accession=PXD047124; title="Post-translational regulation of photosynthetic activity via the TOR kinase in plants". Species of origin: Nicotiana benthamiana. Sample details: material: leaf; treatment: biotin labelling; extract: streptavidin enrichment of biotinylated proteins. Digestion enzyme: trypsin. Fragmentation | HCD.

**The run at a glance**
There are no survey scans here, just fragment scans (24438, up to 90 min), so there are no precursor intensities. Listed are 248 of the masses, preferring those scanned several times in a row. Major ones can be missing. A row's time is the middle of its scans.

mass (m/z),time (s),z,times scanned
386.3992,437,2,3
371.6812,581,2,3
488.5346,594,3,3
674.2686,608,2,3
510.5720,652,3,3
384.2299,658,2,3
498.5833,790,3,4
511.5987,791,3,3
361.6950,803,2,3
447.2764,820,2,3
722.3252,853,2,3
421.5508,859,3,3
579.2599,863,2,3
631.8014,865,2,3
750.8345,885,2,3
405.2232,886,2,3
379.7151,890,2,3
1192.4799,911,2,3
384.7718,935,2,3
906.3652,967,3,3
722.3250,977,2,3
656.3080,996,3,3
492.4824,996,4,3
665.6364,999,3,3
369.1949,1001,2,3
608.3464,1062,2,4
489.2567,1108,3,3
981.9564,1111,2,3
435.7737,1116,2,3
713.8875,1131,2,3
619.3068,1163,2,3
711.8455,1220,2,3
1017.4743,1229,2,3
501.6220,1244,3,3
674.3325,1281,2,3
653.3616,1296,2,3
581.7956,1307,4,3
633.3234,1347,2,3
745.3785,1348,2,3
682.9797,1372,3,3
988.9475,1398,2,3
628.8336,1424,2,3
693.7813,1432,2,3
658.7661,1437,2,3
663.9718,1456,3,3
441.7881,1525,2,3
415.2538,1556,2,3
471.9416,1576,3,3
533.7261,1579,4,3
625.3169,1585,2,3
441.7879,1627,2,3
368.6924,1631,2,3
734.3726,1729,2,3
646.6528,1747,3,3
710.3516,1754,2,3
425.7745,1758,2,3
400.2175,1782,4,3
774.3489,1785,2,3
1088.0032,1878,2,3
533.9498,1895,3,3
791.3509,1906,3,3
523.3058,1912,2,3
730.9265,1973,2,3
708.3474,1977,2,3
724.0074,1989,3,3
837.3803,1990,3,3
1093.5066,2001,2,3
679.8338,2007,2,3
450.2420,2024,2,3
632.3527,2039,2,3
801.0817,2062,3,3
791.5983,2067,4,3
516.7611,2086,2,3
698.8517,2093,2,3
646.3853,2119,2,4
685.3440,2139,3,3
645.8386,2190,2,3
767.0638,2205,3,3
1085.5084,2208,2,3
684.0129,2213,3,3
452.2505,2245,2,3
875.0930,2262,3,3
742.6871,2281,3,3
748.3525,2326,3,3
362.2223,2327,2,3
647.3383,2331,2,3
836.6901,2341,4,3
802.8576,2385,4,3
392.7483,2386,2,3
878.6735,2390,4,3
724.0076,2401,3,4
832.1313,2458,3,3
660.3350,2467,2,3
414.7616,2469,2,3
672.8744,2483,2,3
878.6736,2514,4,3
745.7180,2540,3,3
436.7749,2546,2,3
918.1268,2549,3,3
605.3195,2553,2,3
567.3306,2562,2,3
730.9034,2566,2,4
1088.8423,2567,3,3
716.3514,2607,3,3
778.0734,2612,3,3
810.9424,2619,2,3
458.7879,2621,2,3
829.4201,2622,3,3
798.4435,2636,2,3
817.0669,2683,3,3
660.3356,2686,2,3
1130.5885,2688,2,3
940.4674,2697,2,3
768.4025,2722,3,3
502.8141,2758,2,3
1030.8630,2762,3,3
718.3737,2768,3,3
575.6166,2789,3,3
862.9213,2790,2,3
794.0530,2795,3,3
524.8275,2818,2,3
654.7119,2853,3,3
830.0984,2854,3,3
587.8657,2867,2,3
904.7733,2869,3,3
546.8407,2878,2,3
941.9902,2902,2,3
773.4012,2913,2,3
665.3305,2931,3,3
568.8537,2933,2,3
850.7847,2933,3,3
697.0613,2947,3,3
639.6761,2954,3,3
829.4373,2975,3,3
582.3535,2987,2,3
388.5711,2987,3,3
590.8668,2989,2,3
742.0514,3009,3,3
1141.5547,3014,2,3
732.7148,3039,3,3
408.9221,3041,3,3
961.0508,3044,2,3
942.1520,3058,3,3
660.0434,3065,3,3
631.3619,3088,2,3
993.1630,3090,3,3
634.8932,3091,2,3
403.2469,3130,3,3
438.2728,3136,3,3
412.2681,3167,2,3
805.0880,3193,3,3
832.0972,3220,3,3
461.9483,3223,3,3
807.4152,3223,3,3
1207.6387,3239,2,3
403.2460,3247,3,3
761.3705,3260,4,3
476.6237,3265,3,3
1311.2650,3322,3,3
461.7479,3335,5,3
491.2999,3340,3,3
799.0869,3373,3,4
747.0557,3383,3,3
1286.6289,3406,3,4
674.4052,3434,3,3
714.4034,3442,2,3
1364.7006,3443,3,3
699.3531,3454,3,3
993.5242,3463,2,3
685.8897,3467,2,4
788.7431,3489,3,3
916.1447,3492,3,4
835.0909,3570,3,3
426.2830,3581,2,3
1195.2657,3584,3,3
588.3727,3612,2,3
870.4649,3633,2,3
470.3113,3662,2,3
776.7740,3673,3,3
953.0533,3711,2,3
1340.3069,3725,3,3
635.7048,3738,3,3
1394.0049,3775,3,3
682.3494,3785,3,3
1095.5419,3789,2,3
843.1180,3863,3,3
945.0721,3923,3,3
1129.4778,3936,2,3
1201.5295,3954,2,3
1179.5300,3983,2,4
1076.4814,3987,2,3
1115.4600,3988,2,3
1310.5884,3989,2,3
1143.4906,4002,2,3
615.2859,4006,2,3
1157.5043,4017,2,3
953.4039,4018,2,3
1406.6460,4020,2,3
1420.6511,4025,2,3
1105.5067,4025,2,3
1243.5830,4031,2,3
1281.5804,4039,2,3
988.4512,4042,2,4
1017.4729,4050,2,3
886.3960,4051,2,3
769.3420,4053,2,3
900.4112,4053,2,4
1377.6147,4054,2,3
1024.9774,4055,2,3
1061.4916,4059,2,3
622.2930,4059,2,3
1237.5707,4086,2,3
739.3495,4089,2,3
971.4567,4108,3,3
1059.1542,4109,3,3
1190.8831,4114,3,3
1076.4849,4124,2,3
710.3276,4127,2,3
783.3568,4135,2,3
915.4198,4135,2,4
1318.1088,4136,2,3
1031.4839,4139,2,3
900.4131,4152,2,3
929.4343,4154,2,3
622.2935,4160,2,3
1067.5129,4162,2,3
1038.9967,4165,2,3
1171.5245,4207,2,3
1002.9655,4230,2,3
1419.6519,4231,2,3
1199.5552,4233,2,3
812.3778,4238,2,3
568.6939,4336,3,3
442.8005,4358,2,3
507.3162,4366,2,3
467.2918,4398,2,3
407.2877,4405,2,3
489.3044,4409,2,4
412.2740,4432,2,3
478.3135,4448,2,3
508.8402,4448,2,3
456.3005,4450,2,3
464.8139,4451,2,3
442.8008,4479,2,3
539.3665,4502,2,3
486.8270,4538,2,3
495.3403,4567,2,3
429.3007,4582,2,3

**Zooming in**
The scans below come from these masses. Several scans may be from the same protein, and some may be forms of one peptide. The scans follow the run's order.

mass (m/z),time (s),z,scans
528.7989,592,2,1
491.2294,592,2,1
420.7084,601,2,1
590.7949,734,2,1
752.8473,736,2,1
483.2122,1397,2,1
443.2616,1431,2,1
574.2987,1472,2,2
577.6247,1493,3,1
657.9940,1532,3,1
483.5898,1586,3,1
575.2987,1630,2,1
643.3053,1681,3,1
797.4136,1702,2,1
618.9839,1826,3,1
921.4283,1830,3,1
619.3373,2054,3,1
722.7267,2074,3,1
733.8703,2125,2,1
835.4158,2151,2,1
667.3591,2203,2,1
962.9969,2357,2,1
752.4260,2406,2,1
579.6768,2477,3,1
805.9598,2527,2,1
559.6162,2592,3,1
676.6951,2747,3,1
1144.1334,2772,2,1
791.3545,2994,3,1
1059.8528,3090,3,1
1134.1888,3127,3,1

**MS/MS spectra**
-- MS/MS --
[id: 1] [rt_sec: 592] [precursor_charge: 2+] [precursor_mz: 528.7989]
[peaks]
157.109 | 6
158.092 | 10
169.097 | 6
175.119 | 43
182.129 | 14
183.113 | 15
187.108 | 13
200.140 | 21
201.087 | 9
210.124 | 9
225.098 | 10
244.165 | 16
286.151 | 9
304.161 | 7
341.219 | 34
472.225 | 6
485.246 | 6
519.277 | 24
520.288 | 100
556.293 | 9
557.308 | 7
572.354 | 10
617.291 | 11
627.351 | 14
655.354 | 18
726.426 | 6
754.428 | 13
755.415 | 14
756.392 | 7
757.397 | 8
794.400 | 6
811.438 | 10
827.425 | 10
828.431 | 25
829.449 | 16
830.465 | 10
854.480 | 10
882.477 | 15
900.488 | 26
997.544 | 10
Proposed peptide: RAQEAVVGAR
Probability correct: 99%
From: ATP synthase gamma chain, chloroplastic (ATPC, P29790, Nicotiana tabacum)
Peak labels:
157.109: y1-18
158.092: y1-17
175.119: y1
201.087: internal EA
286.151: y3-17
485.246: b4
520.288: precursor-17^2
556.293: b5
572.354: y6
655.354: b6
726.426: a7
754.428: b7
794.400: b8-17
811.438: b8
829.449: y8
854.480: a9
882.477: b9
900.488: y9

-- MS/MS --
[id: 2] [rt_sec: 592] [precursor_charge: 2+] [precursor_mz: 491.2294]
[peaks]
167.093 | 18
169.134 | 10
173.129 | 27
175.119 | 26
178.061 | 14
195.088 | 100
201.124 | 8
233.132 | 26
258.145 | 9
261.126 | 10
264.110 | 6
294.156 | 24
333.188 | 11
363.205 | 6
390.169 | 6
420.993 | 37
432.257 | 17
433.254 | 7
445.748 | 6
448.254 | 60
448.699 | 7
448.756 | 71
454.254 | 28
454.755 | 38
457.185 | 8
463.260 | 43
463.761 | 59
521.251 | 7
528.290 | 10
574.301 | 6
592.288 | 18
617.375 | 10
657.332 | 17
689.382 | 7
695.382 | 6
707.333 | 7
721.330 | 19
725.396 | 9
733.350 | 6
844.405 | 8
Proposed peptide: M[+15.9949]LEAAM[+15.9949]QR
Probability correct: 90%
From: Protein NAP1 (LOC107776150, A0A1S3YHS2, Nicotiana tabacum)
Peak labels:
175.119: y1
233.132: a2
261.126: b2
390.169: b3
521.251: y4
528.290: y5-64
592.288: y5
657.332: y6-64
721.330: y6

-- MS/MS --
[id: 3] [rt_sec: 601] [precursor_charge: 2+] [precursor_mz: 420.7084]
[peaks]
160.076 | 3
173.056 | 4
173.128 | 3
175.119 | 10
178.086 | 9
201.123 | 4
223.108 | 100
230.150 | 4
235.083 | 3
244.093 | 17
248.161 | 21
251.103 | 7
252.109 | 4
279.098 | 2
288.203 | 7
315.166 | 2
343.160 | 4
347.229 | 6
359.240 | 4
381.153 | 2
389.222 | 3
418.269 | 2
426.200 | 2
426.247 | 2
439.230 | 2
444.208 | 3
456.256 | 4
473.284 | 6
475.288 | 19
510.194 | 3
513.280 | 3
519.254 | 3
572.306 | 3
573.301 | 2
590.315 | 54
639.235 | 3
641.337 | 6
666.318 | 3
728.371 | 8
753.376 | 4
Proposed peptide: SYDGAVTK
Probability correct: 99%
From: Aminomethyltransferase (LOC104231511, A0A1U7X8P5, Nicotiana sylvestris)
Peak labels:
173.056: internal DG
201.123: y4-17^2
223.108: a2
230.150: y2-18
244.093: internal DGA
248.161: y2
251.103: b2
279.098: internal YD
343.160: internal DGAV
347.229: y3
418.269: y4
475.288: y5
572.306: y6-18
590.315: y6
753.376: y7

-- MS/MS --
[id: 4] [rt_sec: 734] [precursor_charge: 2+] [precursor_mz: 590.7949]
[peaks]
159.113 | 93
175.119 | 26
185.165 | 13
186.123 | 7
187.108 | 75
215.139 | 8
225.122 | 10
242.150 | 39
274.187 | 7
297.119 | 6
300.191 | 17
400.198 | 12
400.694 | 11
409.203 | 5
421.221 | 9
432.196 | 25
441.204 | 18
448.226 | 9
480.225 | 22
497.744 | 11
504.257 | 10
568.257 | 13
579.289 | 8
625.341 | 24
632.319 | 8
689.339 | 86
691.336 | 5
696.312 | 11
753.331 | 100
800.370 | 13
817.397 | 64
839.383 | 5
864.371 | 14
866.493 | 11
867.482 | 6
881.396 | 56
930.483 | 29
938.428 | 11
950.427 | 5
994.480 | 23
Proposed peptide: SVIQGQM[+15.9949]M[+15.9949]VR
Probability correct: 99%
From: ER lumen protein-retaining receptor C28H8.4 (LOC104218085, A0A1U7VPA0, Nicotiana sylvestris)
Peak labels:
159.113: a2
175.119: y1
187.108: b2
242.150: internal IQ
274.187: y2
300.191: b3
409.203: y7-64^2
421.221: y3
441.204: y7^2
497.744: y8^2
504.257: y4-64
568.257: y4
632.319: y5-64
689.339: y6-64
696.312: y5
753.331: y6
817.397: y7-64
864.371: y7-17
881.396: y7
930.483: y8-64
994.480: y8

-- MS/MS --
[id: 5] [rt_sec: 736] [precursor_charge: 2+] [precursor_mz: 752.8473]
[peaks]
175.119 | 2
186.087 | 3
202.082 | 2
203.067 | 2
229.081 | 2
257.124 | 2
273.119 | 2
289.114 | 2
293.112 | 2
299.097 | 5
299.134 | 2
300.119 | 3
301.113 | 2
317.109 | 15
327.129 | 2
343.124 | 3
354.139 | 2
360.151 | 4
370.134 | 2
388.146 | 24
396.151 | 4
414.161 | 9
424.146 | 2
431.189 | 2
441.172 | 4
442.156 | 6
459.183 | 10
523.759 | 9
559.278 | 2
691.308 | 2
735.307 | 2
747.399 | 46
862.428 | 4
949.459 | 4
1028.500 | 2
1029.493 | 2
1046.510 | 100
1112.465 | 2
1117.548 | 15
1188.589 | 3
Proposed peptide: DSNAAPSDPSTSTVR
Probability correct: 99%
From: Bacterial Ig-like domain-containing protein (LOC107814239, A0A1S4C1S8, Nicotiana tabacum)
Peak labels:
175.119: y1
186.087: internal NA
202.082: internal SN
203.067: b2
257.124: internal NAA
273.119: internal SNA
289.114: a3
299.097: b3-18
300.119: internal PSD
317.109: b3
360.151: a4
370.134: b4-18
388.146: b4
431.189: a5
441.172: b5-18
442.156: b5-17
459.183: b5
523.759: y10^2
559.278: y11^2
747.399: y7
862.428: y8
949.459: y9
1028.500: y10-18
1029.493: y10-17
1046.510: y10
1117.548: y11
1188.589: y12

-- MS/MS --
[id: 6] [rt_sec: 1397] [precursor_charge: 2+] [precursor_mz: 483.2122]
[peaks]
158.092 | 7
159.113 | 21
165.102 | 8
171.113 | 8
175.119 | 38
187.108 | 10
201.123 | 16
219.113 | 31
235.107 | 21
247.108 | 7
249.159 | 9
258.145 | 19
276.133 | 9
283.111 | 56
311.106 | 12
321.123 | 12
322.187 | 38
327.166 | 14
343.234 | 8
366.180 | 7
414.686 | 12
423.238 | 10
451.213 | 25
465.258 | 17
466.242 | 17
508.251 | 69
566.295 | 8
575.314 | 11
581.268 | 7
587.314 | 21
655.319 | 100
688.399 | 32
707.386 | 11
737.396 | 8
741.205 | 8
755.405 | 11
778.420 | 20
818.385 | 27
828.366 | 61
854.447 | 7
Proposed peptide: M[+15.9949]YFGEFR
Probability correct: 99%
From: Aminomethyltransferase (LOC104231511, A0A1U7X8P5, Nicotiana sylvestris)
Peak labels:
158.092: y1-17
175.119: y1
247.108: b2-64
283.111: a2
311.106: b2
322.187: y2
451.213: precursor-64^2
508.251: y4
655.319: y5
818.385: y6

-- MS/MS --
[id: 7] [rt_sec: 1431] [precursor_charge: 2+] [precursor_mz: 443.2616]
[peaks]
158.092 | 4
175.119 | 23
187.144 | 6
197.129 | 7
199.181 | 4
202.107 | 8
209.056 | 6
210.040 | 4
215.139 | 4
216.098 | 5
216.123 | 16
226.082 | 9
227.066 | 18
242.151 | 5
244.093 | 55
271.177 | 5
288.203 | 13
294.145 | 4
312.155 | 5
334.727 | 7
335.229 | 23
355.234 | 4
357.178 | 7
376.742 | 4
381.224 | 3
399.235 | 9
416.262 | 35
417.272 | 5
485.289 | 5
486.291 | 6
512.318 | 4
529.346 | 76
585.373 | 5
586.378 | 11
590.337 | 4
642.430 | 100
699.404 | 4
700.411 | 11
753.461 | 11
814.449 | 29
Proposed peptide: DQLLQLR
Probability correct: 99%
From: Eukaryotic translation initiation factor isoform 4G-1-like isoform X2 (LOC104244756, A0A1U7YI86, Nicotiana sylvestris)
Peak labels:
158.092: y1-17
175.119: y1
216.098: a2
226.082: b2-18
227.066: b2-17
242.151: internal QL
244.093: b2
271.177: y2-17
288.203: y2
355.234: internal QLL
357.178: b3
399.235: y3-17
416.262: y3
512.318: y4-17
529.346: y4
642.430: y5
753.461: y6-17

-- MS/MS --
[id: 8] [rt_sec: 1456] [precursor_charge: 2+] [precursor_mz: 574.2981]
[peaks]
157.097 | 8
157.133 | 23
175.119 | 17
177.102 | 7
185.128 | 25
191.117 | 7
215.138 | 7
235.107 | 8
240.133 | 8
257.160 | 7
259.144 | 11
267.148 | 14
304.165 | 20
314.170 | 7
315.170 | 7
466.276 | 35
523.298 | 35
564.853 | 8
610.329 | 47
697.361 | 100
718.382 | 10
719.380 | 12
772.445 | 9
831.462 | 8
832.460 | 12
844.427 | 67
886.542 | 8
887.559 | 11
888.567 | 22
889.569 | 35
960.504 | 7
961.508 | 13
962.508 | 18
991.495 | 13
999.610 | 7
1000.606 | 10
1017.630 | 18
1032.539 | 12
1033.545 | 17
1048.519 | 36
Proposed peptide: VGFFSSGPPPR
Probability correct: 99%
From: Aminomethyltransferase (LOC104231511, A0A1U7X8P5, Nicotiana sylvestris)
Peak labels:
157.097: b2
175.119: y1
235.107: internal FS
304.165: b3
466.276: y4
523.298: y5
610.329: y6
697.361: y7
844.427: y8
991.495: y9
1048.519: y10

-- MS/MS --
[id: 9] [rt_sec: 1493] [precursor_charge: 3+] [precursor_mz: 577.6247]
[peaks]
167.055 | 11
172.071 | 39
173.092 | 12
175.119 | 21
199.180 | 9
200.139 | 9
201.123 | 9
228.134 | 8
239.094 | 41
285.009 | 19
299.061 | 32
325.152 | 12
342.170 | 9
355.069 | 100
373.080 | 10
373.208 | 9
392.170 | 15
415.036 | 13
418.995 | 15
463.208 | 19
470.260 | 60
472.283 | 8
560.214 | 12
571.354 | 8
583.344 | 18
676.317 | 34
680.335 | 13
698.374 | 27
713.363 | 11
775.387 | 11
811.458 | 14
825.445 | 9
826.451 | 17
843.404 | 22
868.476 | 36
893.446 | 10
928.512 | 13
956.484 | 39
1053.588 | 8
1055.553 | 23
Proposed peptide: VTNDHLYLVVNAGC[+57.0215]R
Probability correct: 99%
From: Aminomethyltransferase (LOC104231511, A0A1U7X8P5, Nicotiana sylvestris)
Peak labels:
175.119: y1
201.123: b2
392.170: y3
463.208: y4
676.317: y6
680.335: b6
775.387: y7
843.404: b7
956.484: b8
1055.553: b9
Looks chimeric with: GNLGIDLPPEK [z=2] - b2 172.071, y3 373.208, y4 470.260, y5 583.344, y6 698.374, y7 811.458, y8 868.476

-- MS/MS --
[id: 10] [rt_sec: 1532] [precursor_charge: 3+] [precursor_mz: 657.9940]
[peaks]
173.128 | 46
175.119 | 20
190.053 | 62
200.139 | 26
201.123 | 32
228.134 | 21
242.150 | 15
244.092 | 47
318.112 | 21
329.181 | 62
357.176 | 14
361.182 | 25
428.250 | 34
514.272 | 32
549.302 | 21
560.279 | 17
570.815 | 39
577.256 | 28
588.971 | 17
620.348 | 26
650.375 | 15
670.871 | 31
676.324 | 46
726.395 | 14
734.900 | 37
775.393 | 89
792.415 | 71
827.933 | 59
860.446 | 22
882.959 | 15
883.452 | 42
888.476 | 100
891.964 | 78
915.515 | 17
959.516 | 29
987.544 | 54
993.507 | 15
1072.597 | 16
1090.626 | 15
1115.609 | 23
Proposed peptide: [+42.0106]-M[+15.9949]QADQTVISLRPGGGGGNR
Probability correct: 99%
From: Eukaryotic translation initiation factor isoform 4G-1-like isoform X2 (LOC104244756, A0A1U7YI86, Nicotiana sylvestris)
Peak labels:
175.119: y1
190.053: b1
318.112: b2
514.272: y11^2
570.815: y12^2
620.348: y13^2
670.871: y14^2
726.395: y15-17^2
734.900: y15^2
792.415: y16^2
827.933: y17^2
882.959: y18-18^2
883.452: y18-17^2
891.964: y18^2
Looks chimeric with: SIQVIVVTDGER [z=2] - b2 201.123, b3 329.181, y3 361.182, b4 428.250, y5 577.256, y6 676.324, y7 775.393, y8 888.476, y9 987.544, y10 1115.609

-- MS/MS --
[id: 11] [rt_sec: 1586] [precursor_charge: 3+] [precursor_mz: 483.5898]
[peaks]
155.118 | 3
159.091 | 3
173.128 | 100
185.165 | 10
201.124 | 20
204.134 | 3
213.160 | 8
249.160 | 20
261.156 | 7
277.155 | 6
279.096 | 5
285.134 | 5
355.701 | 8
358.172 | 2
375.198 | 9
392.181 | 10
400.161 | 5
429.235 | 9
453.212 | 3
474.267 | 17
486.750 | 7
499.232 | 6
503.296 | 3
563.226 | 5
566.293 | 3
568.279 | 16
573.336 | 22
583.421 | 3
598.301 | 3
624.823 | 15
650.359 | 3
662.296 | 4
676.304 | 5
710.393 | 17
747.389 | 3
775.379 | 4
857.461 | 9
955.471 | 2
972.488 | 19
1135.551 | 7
Proposed peptide: TVLYDFHVVNGGK
Probability correct: 99%
From: Aminomethyltransferase (LOC104231511, A0A1U7X8P5, Nicotiana sylvestris)
Peak labels:
173.128: a2
185.165: internal VL-28
201.124: b2
204.134: y2
213.160: internal VL
249.160: internal LY-28
261.156: y3
277.155: internal LY
279.096: internal YD
285.134: internal FH
355.701: y7^2
358.172: y4-17
375.198: y4
392.181: internal LYD
400.161: internal DFH
429.235: y8^2
474.267: y5
486.750: y9^2
499.232: internal DFHV
563.226: internal YDFH
568.279: y10^2
573.336: y6
624.823: y11^2
710.393: y7
857.461: y8
955.471: y9-17
972.488: y9
1135.551: y10

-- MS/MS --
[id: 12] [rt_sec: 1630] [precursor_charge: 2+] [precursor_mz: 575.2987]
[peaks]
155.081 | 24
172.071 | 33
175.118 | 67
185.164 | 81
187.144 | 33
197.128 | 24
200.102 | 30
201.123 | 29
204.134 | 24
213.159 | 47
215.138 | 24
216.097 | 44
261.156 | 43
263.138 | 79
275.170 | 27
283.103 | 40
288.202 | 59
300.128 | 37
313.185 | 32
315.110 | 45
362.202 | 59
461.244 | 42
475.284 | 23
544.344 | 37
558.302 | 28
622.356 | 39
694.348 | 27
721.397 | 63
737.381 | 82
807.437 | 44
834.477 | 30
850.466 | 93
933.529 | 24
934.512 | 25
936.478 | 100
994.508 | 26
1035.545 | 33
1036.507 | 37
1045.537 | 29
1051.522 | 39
Proposed peptide: NGQLDFLSAGK
Probability correct: 99%
From: Protein GPR107-like (LOC104223954, A0A1U7W9B1, Nicotiana sylvestris)
Peak labels:
172.071: b2
204.134: y2
216.097: internal SAG
275.170: y3
283.103: b3-17
300.128: b3
362.202: y4
475.284: y5
622.356: y6
737.381: y7
850.466: y8
1035.545: y10

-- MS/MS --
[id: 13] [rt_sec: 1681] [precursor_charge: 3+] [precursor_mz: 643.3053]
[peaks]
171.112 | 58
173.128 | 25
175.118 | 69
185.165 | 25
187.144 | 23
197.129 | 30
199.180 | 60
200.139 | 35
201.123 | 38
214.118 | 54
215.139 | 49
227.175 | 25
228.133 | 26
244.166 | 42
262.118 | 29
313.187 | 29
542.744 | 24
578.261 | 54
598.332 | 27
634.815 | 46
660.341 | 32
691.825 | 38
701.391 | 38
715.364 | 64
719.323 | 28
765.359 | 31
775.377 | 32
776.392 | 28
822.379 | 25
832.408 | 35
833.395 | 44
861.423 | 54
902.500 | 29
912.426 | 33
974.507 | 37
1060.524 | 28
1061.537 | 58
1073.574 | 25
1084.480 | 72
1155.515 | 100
Proposed peptide: VANNFNIAGDHDAEWVR
Probability correct: 99%
From: Protein NAP1 (LOC107776150, A0A1S3YHS2, Nicotiana tabacum)
Peak labels:
171.112: b2
175.118: y1
542.744: y9^2
578.261: y10^2
660.341: y5
691.825: y12^2
765.359: y13^2
775.377: y6
822.379: y14^2
912.426: y7
1084.480: y9
1155.515: y10

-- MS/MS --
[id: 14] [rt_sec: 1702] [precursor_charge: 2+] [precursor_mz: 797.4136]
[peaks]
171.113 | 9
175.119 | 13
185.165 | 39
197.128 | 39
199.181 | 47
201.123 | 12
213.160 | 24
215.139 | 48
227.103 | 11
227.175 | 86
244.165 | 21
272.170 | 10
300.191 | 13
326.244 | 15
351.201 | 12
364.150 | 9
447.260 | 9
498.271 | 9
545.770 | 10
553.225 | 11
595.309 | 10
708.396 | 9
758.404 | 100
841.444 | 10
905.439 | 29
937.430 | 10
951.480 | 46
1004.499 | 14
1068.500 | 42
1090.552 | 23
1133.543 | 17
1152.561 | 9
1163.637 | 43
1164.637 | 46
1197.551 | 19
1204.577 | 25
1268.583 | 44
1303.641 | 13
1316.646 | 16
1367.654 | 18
Proposed peptide: LLVAEYM[+15.9949]PNDTLAK
Probability correct: 90%
From: non-specific serine/threonine protein kinase (LOC104227162, A0A1U7WK05, Nicotiana sylvestris)
Peak labels:
171.113: internal VA
185.165: internal LV-28
197.128: internal TL-18
199.181: a2
201.123: y2-17
213.160: internal LV
215.139: internal TL
227.175: b2
326.244: b3
364.150: internal AEY
758.404: y7
841.444: y8-64
905.439: y8
1004.499: y9-64
1068.500: y9
1133.543: y10-64
1197.551: y10
1204.577: y11-64
1268.583: y11
1367.654: y12

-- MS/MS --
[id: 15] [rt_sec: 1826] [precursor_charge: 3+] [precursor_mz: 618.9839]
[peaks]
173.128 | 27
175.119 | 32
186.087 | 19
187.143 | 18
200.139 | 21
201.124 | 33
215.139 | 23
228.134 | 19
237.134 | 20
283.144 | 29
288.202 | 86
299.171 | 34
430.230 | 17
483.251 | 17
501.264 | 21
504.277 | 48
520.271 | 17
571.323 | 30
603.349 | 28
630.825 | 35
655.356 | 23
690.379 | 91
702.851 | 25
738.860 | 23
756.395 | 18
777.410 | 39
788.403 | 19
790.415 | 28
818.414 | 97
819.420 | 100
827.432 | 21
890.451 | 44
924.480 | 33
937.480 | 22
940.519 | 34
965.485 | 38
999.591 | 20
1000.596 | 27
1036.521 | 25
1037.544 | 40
Proposed peptide: STRPVGGYFAESVTDLR
Probability correct: 99%
From: Protein NAP1 (LOC107776150, A0A1S3YHS2, Nicotiana tabacum)
Peak labels:
173.128: internal VT-28
175.119: y1
201.124: internal VT
288.202: y2
483.251: b9^2
504.277: y4
603.349: y5
655.356: b7
690.379: y6
818.414: b8
819.420: y7
890.451: y8
965.485: b9
1036.521: b10

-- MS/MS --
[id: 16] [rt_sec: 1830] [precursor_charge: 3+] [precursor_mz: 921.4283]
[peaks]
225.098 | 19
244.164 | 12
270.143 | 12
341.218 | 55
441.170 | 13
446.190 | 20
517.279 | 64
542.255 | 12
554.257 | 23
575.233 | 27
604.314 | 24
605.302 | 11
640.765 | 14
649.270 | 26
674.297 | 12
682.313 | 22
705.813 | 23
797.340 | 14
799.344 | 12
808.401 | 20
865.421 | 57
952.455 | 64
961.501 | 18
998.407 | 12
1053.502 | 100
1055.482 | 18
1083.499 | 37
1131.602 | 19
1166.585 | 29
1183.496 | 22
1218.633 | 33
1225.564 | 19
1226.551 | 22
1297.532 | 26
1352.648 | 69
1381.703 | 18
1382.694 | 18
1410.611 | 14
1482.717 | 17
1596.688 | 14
Proposed peptide: SHSEIQDSNGQNIGEITSGGFSPC[+57.0215]LK
Probability correct: 99%
From: Aminomethyltransferase (LOC104231511, A0A1U7X8P5, Nicotiana sylvestris)
Peak labels:
225.098: b2
441.170: b4
517.279: y4
554.257: b5
604.314: y5
640.765: b12-17^2
649.270: b12^2
682.313: b6
705.813: b13^2
797.340: b7
808.401: y7
865.421: y8
952.455: y9
998.407: b9
1053.502: y10
1166.585: y11
1183.496: b11
1297.532: b12
1352.648: y13
1410.611: b13
1596.688: b15

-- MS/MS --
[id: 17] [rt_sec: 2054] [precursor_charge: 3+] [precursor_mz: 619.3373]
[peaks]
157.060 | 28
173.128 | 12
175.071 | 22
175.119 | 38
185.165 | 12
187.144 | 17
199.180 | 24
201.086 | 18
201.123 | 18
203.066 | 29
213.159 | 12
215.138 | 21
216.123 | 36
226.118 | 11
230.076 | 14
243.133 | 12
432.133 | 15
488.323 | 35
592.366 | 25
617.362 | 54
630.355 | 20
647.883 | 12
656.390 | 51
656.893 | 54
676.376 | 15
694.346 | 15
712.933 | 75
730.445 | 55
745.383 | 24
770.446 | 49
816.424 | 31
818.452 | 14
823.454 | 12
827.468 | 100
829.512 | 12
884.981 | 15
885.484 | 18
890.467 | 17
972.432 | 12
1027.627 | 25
Proposed peptide: SDNDLQRPTVLESLIR
Probability correct: 90%
From: Protein NAP1 (LOC107776150, A0A1S3YHS2, Nicotiana tabacum)
Peak labels:
173.128: internal TV-28
175.071: a2
175.119: y1
185.165: internal VL-28
201.123: internal TV
203.066: b2
213.159: internal VL
215.138: internal LE-28
230.076: internal DN
243.133: internal LE
432.133: b4
488.323: y4
592.366: y10^2
617.362: y5
647.883: y11-17^2
656.390: y11^2
656.893: y11^2 iso1
712.933: y12^2
730.445: y6
770.446: y13^2
827.468: y14^2
829.512: y7
884.981: y15^2
885.484: y15^2 iso1

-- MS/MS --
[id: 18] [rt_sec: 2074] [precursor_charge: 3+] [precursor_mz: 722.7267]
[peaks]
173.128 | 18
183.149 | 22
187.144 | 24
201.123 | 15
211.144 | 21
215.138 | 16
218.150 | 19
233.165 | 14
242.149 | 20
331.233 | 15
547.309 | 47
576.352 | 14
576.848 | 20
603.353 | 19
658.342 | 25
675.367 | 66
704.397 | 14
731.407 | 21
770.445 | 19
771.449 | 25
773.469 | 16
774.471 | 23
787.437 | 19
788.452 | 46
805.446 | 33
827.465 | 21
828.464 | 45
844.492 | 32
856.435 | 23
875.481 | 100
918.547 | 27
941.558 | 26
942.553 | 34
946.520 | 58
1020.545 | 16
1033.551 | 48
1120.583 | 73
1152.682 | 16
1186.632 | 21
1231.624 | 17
Proposed peptide: LKDFVTTLQSSASIQSEIAK
Probability correct: 99%
From: Serine hydroxymethyltransferase (LOC104246713, A0A1U7YG19, Nicotiana sylvestris)
Peak labels:
187.144: internal TL-28
201.123: y2-17
215.138: internal TL
218.150: y2
242.149: internal LQ
331.233: y3
547.309: y5
603.353: b5
658.342: y6-17
675.367: y6
704.397: b6
770.445: y7-18
787.437: b7-18
788.452: y7
805.446: b7
875.481: y8
946.520: y9
1033.551: y10
1120.583: y11
1231.624: y12-17

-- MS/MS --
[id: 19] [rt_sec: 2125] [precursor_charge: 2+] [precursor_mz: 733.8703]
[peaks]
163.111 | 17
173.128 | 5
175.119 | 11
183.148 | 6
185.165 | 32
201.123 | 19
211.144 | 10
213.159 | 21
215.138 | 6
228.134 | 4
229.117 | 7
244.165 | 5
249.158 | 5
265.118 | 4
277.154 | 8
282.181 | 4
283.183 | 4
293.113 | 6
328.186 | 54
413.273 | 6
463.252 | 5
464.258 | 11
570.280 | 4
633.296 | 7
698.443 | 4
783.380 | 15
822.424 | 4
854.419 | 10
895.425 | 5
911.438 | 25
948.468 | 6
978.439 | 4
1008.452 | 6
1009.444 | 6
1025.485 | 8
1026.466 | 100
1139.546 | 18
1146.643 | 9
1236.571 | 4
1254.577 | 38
Proposed peptide: VLDIN[+0.9840]GASC[+57.0215]FLTR
Probability correct: 99%
From: Aminomethyltransferase (LOC104231511, A0A1U7X8P5, Nicotiana sylvestris)
Peak labels:
175.119: y1
185.165: a2
201.123: internal LD-28
213.159: b2
215.138: internal LT
229.117: internal LD
328.186: b3
570.280: y10^2
783.380: y6
854.419: y7
911.438: y8
1008.452: y9-18
1009.444: y9-17
1026.466: y9
1139.546: y10
1236.571: y11-18
1254.577: y11

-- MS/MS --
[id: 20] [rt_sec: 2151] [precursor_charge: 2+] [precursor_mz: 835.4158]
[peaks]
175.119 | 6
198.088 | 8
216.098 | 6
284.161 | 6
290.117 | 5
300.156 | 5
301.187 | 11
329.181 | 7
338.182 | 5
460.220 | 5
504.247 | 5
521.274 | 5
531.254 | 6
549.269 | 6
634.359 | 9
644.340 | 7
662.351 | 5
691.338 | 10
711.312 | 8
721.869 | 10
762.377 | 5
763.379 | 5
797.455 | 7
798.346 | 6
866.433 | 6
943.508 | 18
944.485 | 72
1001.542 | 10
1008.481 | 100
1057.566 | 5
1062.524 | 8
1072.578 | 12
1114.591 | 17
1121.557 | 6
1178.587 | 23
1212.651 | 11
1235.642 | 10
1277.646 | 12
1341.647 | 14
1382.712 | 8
Proposed peptide: ASGLYGLPLSPM[+15.9949]EYR
Probability correct: 99%
From: Bacterial Ig-like domain-containing protein (LOC107814239, A0A1S4C1S8, Nicotiana tabacum)
Peak labels:
175.119: y1
198.088: b3-18
216.098: b3
301.187: a4
329.181: b4
338.182: y2
521.274: a6
531.254: b6-18
549.269: b6
634.359: a7
644.340: b7-18
662.351: b7
711.312: y5
798.346: y6
944.485: y8-64
1008.481: y8
1057.566: y9-64
1114.591: y10-64
1121.557: y9
1178.587: y10
1277.646: y11-64
1341.647: y11

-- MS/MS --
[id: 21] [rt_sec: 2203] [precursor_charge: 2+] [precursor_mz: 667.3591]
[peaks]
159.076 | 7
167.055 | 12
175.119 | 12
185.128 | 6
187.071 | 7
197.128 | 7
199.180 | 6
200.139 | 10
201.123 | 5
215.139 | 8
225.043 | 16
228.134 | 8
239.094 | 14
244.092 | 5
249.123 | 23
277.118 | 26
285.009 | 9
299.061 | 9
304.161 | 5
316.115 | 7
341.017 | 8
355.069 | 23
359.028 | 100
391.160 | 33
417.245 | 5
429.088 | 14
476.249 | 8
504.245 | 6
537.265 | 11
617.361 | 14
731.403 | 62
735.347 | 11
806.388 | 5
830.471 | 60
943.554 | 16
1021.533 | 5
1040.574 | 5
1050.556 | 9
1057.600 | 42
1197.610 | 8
Proposed peptide: FENLVNSLIER
Probability correct: 99%
From: Heat shock 70 kDa protein, mitochondrial-like (LOC104220313, A0A1U7VNH8, Nicotiana sylvestris)
Peak labels:
175.119: y1
200.139: internal NL-28
201.123: internal SL
228.134: internal NL
244.092: internal EN
249.123: a2
277.118: b2
304.161: y2
391.160: b3
417.245: y3
476.249: a4
504.245: b4
617.361: y5
731.403: y6
830.471: y7
943.554: y8
1040.574: y9-17
1057.600: y9

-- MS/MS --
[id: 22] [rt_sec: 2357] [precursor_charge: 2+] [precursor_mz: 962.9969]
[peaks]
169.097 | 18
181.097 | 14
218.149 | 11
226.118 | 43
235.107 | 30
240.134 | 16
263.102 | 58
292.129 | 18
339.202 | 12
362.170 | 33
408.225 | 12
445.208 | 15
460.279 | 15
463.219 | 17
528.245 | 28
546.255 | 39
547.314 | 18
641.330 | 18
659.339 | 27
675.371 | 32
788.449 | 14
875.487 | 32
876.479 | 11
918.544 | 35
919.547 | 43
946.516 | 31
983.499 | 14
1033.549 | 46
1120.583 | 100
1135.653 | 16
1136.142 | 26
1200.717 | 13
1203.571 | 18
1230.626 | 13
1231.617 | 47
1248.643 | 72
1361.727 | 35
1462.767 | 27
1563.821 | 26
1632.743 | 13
Against scan 18, the neutral mass is about 241.18 Da lighter. Recurring here: scan 18's y2, y5, y6, y7, y8, y9, y10 and y11. Moved by the same mass: that scan's b5 to 362.170 (b3 here), b6 to 463.219 (b4 here).
Proposed peptide: DFVTTLQSSASIQSEIAK
Probability correct: 99%
From: Serine hydroxymethyltransferase (LOC104246713, A0A1U7YG19, Nicotiana sylvestris)
Peak labels:
218.149: y2
235.107: a2
263.102: b2
362.170: b3
445.208: b4-18
460.279: y4
463.219: b4
546.255: b5-18
547.314: y5
659.339: b6-18
675.371: y6
788.449: y7
875.487: y8
946.516: y9
1033.549: y10
1120.583: y11
1230.626: y12-18
1231.617: y12-17
1248.643: y12
1361.727: y13
1462.767: y14
1563.821: y15

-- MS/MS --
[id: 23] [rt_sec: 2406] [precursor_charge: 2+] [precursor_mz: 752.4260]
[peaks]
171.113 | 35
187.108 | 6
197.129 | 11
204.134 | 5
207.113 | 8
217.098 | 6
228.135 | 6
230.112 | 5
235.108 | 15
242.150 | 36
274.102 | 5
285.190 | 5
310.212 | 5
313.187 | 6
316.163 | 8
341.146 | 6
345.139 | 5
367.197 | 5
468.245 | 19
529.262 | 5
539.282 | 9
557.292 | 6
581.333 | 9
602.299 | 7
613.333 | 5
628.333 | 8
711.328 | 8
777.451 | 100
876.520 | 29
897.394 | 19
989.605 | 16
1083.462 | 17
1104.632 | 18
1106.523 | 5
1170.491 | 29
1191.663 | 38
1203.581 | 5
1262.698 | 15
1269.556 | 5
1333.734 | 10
Proposed peptide: VAAASDLVPVLSSFK
Probability correct: 99%
From: Pectinesterase (LOC107782372, A0A1S3Z2T8, Nicotiana tabacum)
Peak labels:
171.113: b2
197.129: internal VP
230.112: internal AAS
242.150: b3
274.102: internal ASD
285.190: a4
310.212: internal LVP
313.187: b4
345.139: internal AASD
468.245: y4
581.333: y5
628.333: b7
777.451: y7
876.520: y8
989.605: y9
1104.632: y10
1191.663: y11
1262.698: y12
1333.734: y13
Looks chimeric with: FSVSGEGEGDATYGK [z=2] - y2 204.134, b2 235.108, y3 367.197, y5 539.282, y7 711.328, y9 897.394, y11 1083.462, y12 1170.491, y13 1269.556

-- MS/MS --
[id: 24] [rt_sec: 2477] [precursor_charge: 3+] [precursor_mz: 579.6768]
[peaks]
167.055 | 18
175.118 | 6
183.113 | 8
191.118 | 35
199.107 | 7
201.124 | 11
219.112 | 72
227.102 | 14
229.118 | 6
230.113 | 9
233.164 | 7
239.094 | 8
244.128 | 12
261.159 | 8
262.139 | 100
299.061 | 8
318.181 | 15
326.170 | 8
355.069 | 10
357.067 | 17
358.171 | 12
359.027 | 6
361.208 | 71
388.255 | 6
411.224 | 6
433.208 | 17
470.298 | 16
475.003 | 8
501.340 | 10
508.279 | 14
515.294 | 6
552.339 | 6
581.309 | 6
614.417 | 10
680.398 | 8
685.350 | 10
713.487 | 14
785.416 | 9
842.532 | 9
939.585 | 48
Proposed peptide: EVVTQQLPEVILQIK
Probability correct: 99%
From: Eukaryotic translation initiation factor isoform 4G-1-like isoform X2 (LOC104244756, A0A1U7YI86, Nicotiana sylvestris)
Peak labels:
201.124: a2
229.118: b2
326.170: internal PEV
358.171: internal TQQ
388.255: y3
411.224: b4-18
470.298: y8^2
501.340: y4
552.339: internal PEVIL
614.417: y5
680.398: internal PEVILQ
685.350: b6
713.487: y6
842.532: y7
939.585: y8

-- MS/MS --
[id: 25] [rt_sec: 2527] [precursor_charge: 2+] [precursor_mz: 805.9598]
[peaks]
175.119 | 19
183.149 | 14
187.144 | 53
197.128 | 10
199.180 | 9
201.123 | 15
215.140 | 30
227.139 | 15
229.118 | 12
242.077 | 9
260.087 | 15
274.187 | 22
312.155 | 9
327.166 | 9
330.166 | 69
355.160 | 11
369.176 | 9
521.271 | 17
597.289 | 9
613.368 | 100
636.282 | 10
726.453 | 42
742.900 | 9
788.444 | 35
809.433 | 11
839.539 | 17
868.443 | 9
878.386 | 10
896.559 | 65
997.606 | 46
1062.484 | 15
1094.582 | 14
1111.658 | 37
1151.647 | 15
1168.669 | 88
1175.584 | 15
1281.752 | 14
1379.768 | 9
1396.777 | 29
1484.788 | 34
Proposed peptide: TLDLGNTGLLPLEVR
Probability correct: 99%
From: Selenium-binding protein 1-like (LOC104211605, A0A1U7UXV1, Nicotiana sylvestris)
Peak labels:
175.119: y1
187.144: a2
197.128: b2-18
201.123: internal LD-28
215.140: b2
229.118: internal LD
274.187: y2
312.155: b3-18
330.166: b3
597.289: b6-17
613.368: y5
726.453: y6
839.539: y7
868.443: b9-17
896.559: y8
997.606: y9
1111.658: y10
1151.647: y11-17
1168.669: y11
1281.752: y12
1396.777: y13

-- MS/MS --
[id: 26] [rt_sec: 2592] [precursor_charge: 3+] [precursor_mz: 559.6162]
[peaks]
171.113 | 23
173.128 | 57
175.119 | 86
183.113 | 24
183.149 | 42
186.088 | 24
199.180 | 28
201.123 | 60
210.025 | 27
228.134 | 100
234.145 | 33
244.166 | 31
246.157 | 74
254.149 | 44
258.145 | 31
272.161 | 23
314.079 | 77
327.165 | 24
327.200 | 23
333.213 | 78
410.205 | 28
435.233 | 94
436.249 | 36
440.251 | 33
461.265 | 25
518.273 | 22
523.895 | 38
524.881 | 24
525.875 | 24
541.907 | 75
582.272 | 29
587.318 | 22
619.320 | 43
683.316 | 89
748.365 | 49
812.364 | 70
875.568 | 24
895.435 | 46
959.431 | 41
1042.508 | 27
Proposed peptide: ISAVSIFFETM[+15.9949]PYR
Probability correct: 99%
From: Serine hydroxymethyltransferase (LOC104246713, A0A1U7YG19, Nicotiana sylvestris)
Peak labels:
173.128: a2
175.119: y1
183.113: b2-18
201.123: b2
244.166: a3
254.149: b3-18
258.145: internal SAV
272.161: b3
435.233: y3
440.251: b5-18
518.273: y4-64
582.272: y4
619.320: y5-64
683.316: y5
748.365: y6-64
812.364: y6
895.435: y7-64
959.431: y7
1042.508: y8-64

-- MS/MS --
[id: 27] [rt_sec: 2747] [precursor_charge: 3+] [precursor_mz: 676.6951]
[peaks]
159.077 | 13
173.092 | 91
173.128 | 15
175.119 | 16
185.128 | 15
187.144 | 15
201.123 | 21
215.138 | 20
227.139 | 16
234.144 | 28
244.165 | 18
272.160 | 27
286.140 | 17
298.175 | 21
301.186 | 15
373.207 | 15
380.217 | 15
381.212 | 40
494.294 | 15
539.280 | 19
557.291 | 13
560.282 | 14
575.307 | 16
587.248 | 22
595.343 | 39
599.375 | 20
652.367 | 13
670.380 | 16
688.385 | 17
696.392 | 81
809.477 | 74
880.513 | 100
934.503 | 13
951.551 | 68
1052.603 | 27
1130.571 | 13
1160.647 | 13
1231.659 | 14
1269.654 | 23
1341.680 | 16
Proposed peptide: TAVTTTLAGC[+57.0215]TAALTTLFSK
Probability correct: 99%
From: Ammonium transporter (LOC104242345, A0A1U7XXP2, Nicotiana sylvestris)
Peak labels:
173.092: b2
173.128: internal VT-28
185.128: internal LA
187.144: internal TL-28
201.123: internal VT
215.138: internal TL
234.144: y2
244.165: a3
272.160: b3
298.175: y5^2
373.207: b4
381.212: y3
494.294: y4
557.291: b6-18
575.307: b6
595.343: y5
670.380: b7-18
688.385: b7
696.392: y6
809.477: y7
880.513: y8
951.551: y9
1052.603: y10
1269.654: y12

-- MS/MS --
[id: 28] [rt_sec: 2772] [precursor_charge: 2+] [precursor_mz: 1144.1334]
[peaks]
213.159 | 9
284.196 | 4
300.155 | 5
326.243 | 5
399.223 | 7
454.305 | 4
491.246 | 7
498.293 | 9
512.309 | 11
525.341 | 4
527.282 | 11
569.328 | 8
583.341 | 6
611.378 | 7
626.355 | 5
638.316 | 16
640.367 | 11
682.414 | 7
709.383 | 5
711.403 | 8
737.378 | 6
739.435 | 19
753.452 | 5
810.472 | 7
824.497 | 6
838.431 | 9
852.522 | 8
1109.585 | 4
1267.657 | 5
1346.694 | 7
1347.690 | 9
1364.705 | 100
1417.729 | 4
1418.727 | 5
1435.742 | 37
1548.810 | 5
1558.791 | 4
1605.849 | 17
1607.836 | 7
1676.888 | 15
Proposed peptide: LVIADVAGLAPGTGTLTVFTNEK
Probability correct: 99%
From: Aminomethyltransferase (LOC104231511, A0A1U7X8P5, Nicotiana sylvestris)
Peak labels:
213.159: b2
284.196: internal VIA
300.155: internal IAD
326.243: b3
399.223: internal VIAD
491.246: y4
512.309: b5
527.282: internal PGTGTL
611.378: b6
638.316: y5
682.414: b7
737.378: y6
739.435: b8
838.431: y7
852.522: b9
1109.585: y10
1267.657: y12
1346.694: y13-18
1347.690: y13-17
1364.705: y13
1417.729: y14-18
1418.727: y14-17
1435.742: y14
1605.849: y16
1676.888: y17

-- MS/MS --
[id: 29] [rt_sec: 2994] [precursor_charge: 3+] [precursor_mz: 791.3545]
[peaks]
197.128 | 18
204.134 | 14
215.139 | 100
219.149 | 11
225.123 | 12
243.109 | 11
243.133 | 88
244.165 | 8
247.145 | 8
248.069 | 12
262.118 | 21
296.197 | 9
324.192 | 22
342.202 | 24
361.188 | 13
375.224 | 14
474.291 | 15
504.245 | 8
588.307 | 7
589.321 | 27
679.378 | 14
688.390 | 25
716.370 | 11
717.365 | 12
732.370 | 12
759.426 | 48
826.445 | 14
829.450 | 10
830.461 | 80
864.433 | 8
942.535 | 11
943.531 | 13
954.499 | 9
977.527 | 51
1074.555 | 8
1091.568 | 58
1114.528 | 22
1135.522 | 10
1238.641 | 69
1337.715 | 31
Proposed peptide: SC[+57.0215]PEEENVEAIC[+57.0215]QFFNTIGK
Probability correct: 90%
From: Eukaryotic translation initiation factor isoform 4G-1-like isoform X2 (LOC104244756, A0A1U7YI86, Nicotiana sylvestris)
Peak labels:
204.134: y2
248.069: b2
679.378: y6
826.445: y7
954.499: y8
1114.528: y9
Looks chimeric with: EIVFNFAAVDVLDK [z=2] - b2 243.133, b3 342.202, y3 375.224, y4 474.291, y5 589.321, y6 688.390, y7 759.426, y8 830.461, y9 977.527, y10 1091.568, y11 1238.641, y12 1337.715

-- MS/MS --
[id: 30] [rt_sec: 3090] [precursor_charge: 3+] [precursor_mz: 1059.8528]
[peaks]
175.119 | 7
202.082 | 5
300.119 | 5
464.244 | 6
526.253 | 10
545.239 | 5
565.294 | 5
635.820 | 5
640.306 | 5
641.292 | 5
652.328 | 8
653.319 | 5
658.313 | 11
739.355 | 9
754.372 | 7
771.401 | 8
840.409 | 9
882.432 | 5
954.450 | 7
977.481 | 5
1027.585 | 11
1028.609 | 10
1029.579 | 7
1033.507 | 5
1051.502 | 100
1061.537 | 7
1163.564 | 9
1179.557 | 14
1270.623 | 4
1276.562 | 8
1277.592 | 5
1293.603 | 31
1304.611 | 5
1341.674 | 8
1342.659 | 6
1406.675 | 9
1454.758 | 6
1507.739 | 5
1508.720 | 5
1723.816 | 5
Proposed peptide: NSNTQLLQELEALSETLNQPNTSSTSTTR
Probability correct: 75%
Peak labels:
175.119: y1
202.082: b2
464.244: y4
526.253: y10^2
545.239: b5
565.294: y5
640.306: b6-18
641.292: b6-17
652.328: y6
658.313: b6
739.355: y7
754.372: y14^2
771.401: b7
840.409: y8
882.432: b8-17
954.450: y9
1033.507: y10-18
1051.502: y10
1179.557: y11
1270.623: b11
1276.562: y12-17
1293.603: y12
1341.674: b12
1406.675: y13
1454.758: b13
1507.739: y14
1723.816: y16

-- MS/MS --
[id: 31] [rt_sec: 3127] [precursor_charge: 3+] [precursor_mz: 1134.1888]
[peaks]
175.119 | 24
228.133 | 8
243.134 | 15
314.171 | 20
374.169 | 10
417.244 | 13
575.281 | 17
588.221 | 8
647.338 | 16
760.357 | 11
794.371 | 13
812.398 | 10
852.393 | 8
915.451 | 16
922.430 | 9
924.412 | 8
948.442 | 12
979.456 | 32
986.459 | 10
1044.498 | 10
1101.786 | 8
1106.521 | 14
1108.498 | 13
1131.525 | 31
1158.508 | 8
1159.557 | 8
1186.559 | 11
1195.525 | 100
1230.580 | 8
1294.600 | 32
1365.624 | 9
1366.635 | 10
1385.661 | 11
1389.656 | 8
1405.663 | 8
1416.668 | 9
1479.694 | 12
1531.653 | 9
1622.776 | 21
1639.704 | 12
Proposed peptide: IEAFNPFESALDALNQC[+57.0215]NAVSEGQM[+15.9949]TEELR isolated at M+1
Probability correct: 95%
From: Nucleolar protein 56-like (LOC107763939, A0AC58TBR4, Nicotiana tabacum)
Peak labels:
175.119: y1
228.133: internal LN
243.134: b2
314.171: b3
374.169: internal PFE
417.244: y3
575.281: b5
647.338: y5
794.371: y6
915.451: y8-64
922.430: y7
948.442: b8
979.456: y8
1044.498: y9-64
1106.521: b10
1108.498: y9
1131.525: y10-64
1195.525: y10
1294.600: y11
1365.624: y12
1366.635: y12 iso1
1405.663: b13
1479.694: y13
1639.704: y14

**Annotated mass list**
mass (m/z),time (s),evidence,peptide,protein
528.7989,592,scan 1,RAQEAVVGAR,ATPC
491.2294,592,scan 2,M[+15.9949]LEAAM[+15.9949]QR,Protein NAP1 (A0A1S3YHS2)
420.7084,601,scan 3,SYDGAVTK,Aminomethyltransferase (A0A1U7X8P5)
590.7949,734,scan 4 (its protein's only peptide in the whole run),SVIQGQM[+15.9949]M[+15.9949]VR,ER lumen protein-retaining receptor C28H8.4 (A0A1U7VPA0) (rests on one peptide)
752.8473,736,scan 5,DSNAAPSDPSTSTVR,Bacterial Ig-like domain-containing protein (A0A1S4C1S8)
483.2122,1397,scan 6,M[+15.9949]YFGEFR,Aminomethyltransferase (A0A1U7X8P5)
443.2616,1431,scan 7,DQLLQLR,Eukaryotic translation initiation factor isoform 4G-1-like isoform X2 (A0A1U7YI86)
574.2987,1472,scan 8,VGFFSSGPPPR,Aminomethyltransferase (A0A1U7X8P5)
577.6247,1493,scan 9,VTNDHLYLVVNAGC[+57.0215]R,Aminomethyltransferase (A0A1U7X8P5)
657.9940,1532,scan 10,[+42.0106]-M[+15.9949]QADQTVISLRPGGGGGNR,Eukaryotic translation initiation factor isoform 4G-1-like isoform X2 (A0A1U7YI86)
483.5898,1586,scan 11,TVLYDFHVVNGGK,Aminomethyltransferase (A0A1U7X8P5)
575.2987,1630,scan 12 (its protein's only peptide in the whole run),NGQLDFLSAGK,Protein GPR107-like (A0A1U7W9B1) (rests on one peptide)
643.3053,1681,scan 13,VANNFNIAGDHDAEWVR,Protein NAP1 (A0A1S3YHS2)
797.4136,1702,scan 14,LLVAEYM[+15.9949]PNDTLAK,non-specific serine/threonine protein kinase (A0A1U7WK05)
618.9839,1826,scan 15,STRPVGGYFAESVTDLR,Protein NAP1 (A0A1S3YHS2)
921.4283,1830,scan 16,SHSEIQDSNGQNIGEITSGGFSPC[+57.0215]LK,Aminomethyltransferase (A0A1U7X8P5)
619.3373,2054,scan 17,SDNDLQRPTVLESLIR,Protein NAP1 (A0A1S3YHS2)
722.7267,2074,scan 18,LKDFVTTLQSSASIQSEIAK,Serine hydroxymethyltransferase (A0A1U7YG19)
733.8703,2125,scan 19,VLDIN[+0.9840]GASC[+57.0215]FLTR,Aminomethyltransferase (A0A1U7X8P5)
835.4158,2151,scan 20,ASGLYGLPLSPM[+15.9949]EYR,Bacterial Ig-like domain-containing protein (A0A1S4C1S8)
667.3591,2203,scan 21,FENLVNSLIER,"Heat shock 70 kDa protein, mitochondrial-like (A0A1U7VNH8)"
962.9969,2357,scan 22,DFVTTLQSSASIQSEIAK,Serine hydroxymethyltransferase (A0A1U7YG19)
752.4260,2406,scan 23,VAAASDLVPVLSSFK,Pectinesterase (A0A1S3Z2T8)
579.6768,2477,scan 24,EVVTQQLPEVILQIK,Eukaryotic translation initiation factor isoform 4G-1-like isoform X2 (A0A1U7YI86)
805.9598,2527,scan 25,TLDLGNTGLLPLEVR,Selenium-binding protein 1-like (A0A1U7UXV1)
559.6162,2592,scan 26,ISAVSIFFETM[+15.9949]PYR,Serine hydroxymethyltransferase (A0A1U7YG19)
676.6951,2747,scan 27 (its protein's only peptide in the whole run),TAVTTTLAGC[+57.0215]TAALTTLFSK,Ammonium transporter (A0A1U7XXP2) (rests on one peptide)
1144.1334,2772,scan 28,LVIADVAGLAPGTGTLTVFTNEK,Aminomethyltransferase (A0A1U7X8P5)
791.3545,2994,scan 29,SC[+57.0215]PEEENVEAIC[+57.0215]QFFNTIGK,Eukaryotic translation initiation factor isoform 4G-1-like isoform X2 (A0A1U7YI86)
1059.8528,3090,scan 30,NSNTQLLQELEALSETLNQPNTSSTSTTR (uncertain),-
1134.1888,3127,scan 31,IEAFNPFESALDALNQC[+57.0215]NAVSEGQM[+15.9949]TEELR isolated at M+1,Nucleolar protein 56-like (A0AC58TBR4)

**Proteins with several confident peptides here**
- Scans 2, 13, 15 and 17: 4 peptides of Protein NAP1 (LOC107776150, A0A1S3YHS2, Nicotiana tabacum). These scans cover residues 790-797, 842-857, 940-956 and 1086-1102 of its 1385 residues.
- Scans 3, 6, 8, 9, 11, 16, 19 and 28: 8 peptides of Aminomethyltransferase (LOC104231511, A0A1U7X8P5, Nicotiana sylvestris). These scans cover residues 38-50, 103-125, 137-151, 205-224, 325-361 and 388-395 of its 406 residues.
- Scans 5 and 20: 2 peptides of Bacterial Ig-like domain-containing protein (LOC107814239, A0A1S4C1S8, Nicotiana tabacum). These scans cover residues 579-593 and 1024-1038 of its 1078 residues.
- Scans 7, 10, 24 and 29: 4 peptides of Eukaryotic translation initiation factor isoform 4G-1-like isoform X2 (LOC104244756, A0A1U7YI86, Nicotiana sylvestris). These scans cover residues 1-19, 64-85 and 366-385 of its 775 residues.
- Scans 18, 22 and 26: 3 peptides of Serine hydroxymethyltransferase (LOC104246713, A0A1U7YG19, Nicotiana sylvestris). These scans cover residues 190-203 and 473-492 of its 518 residues.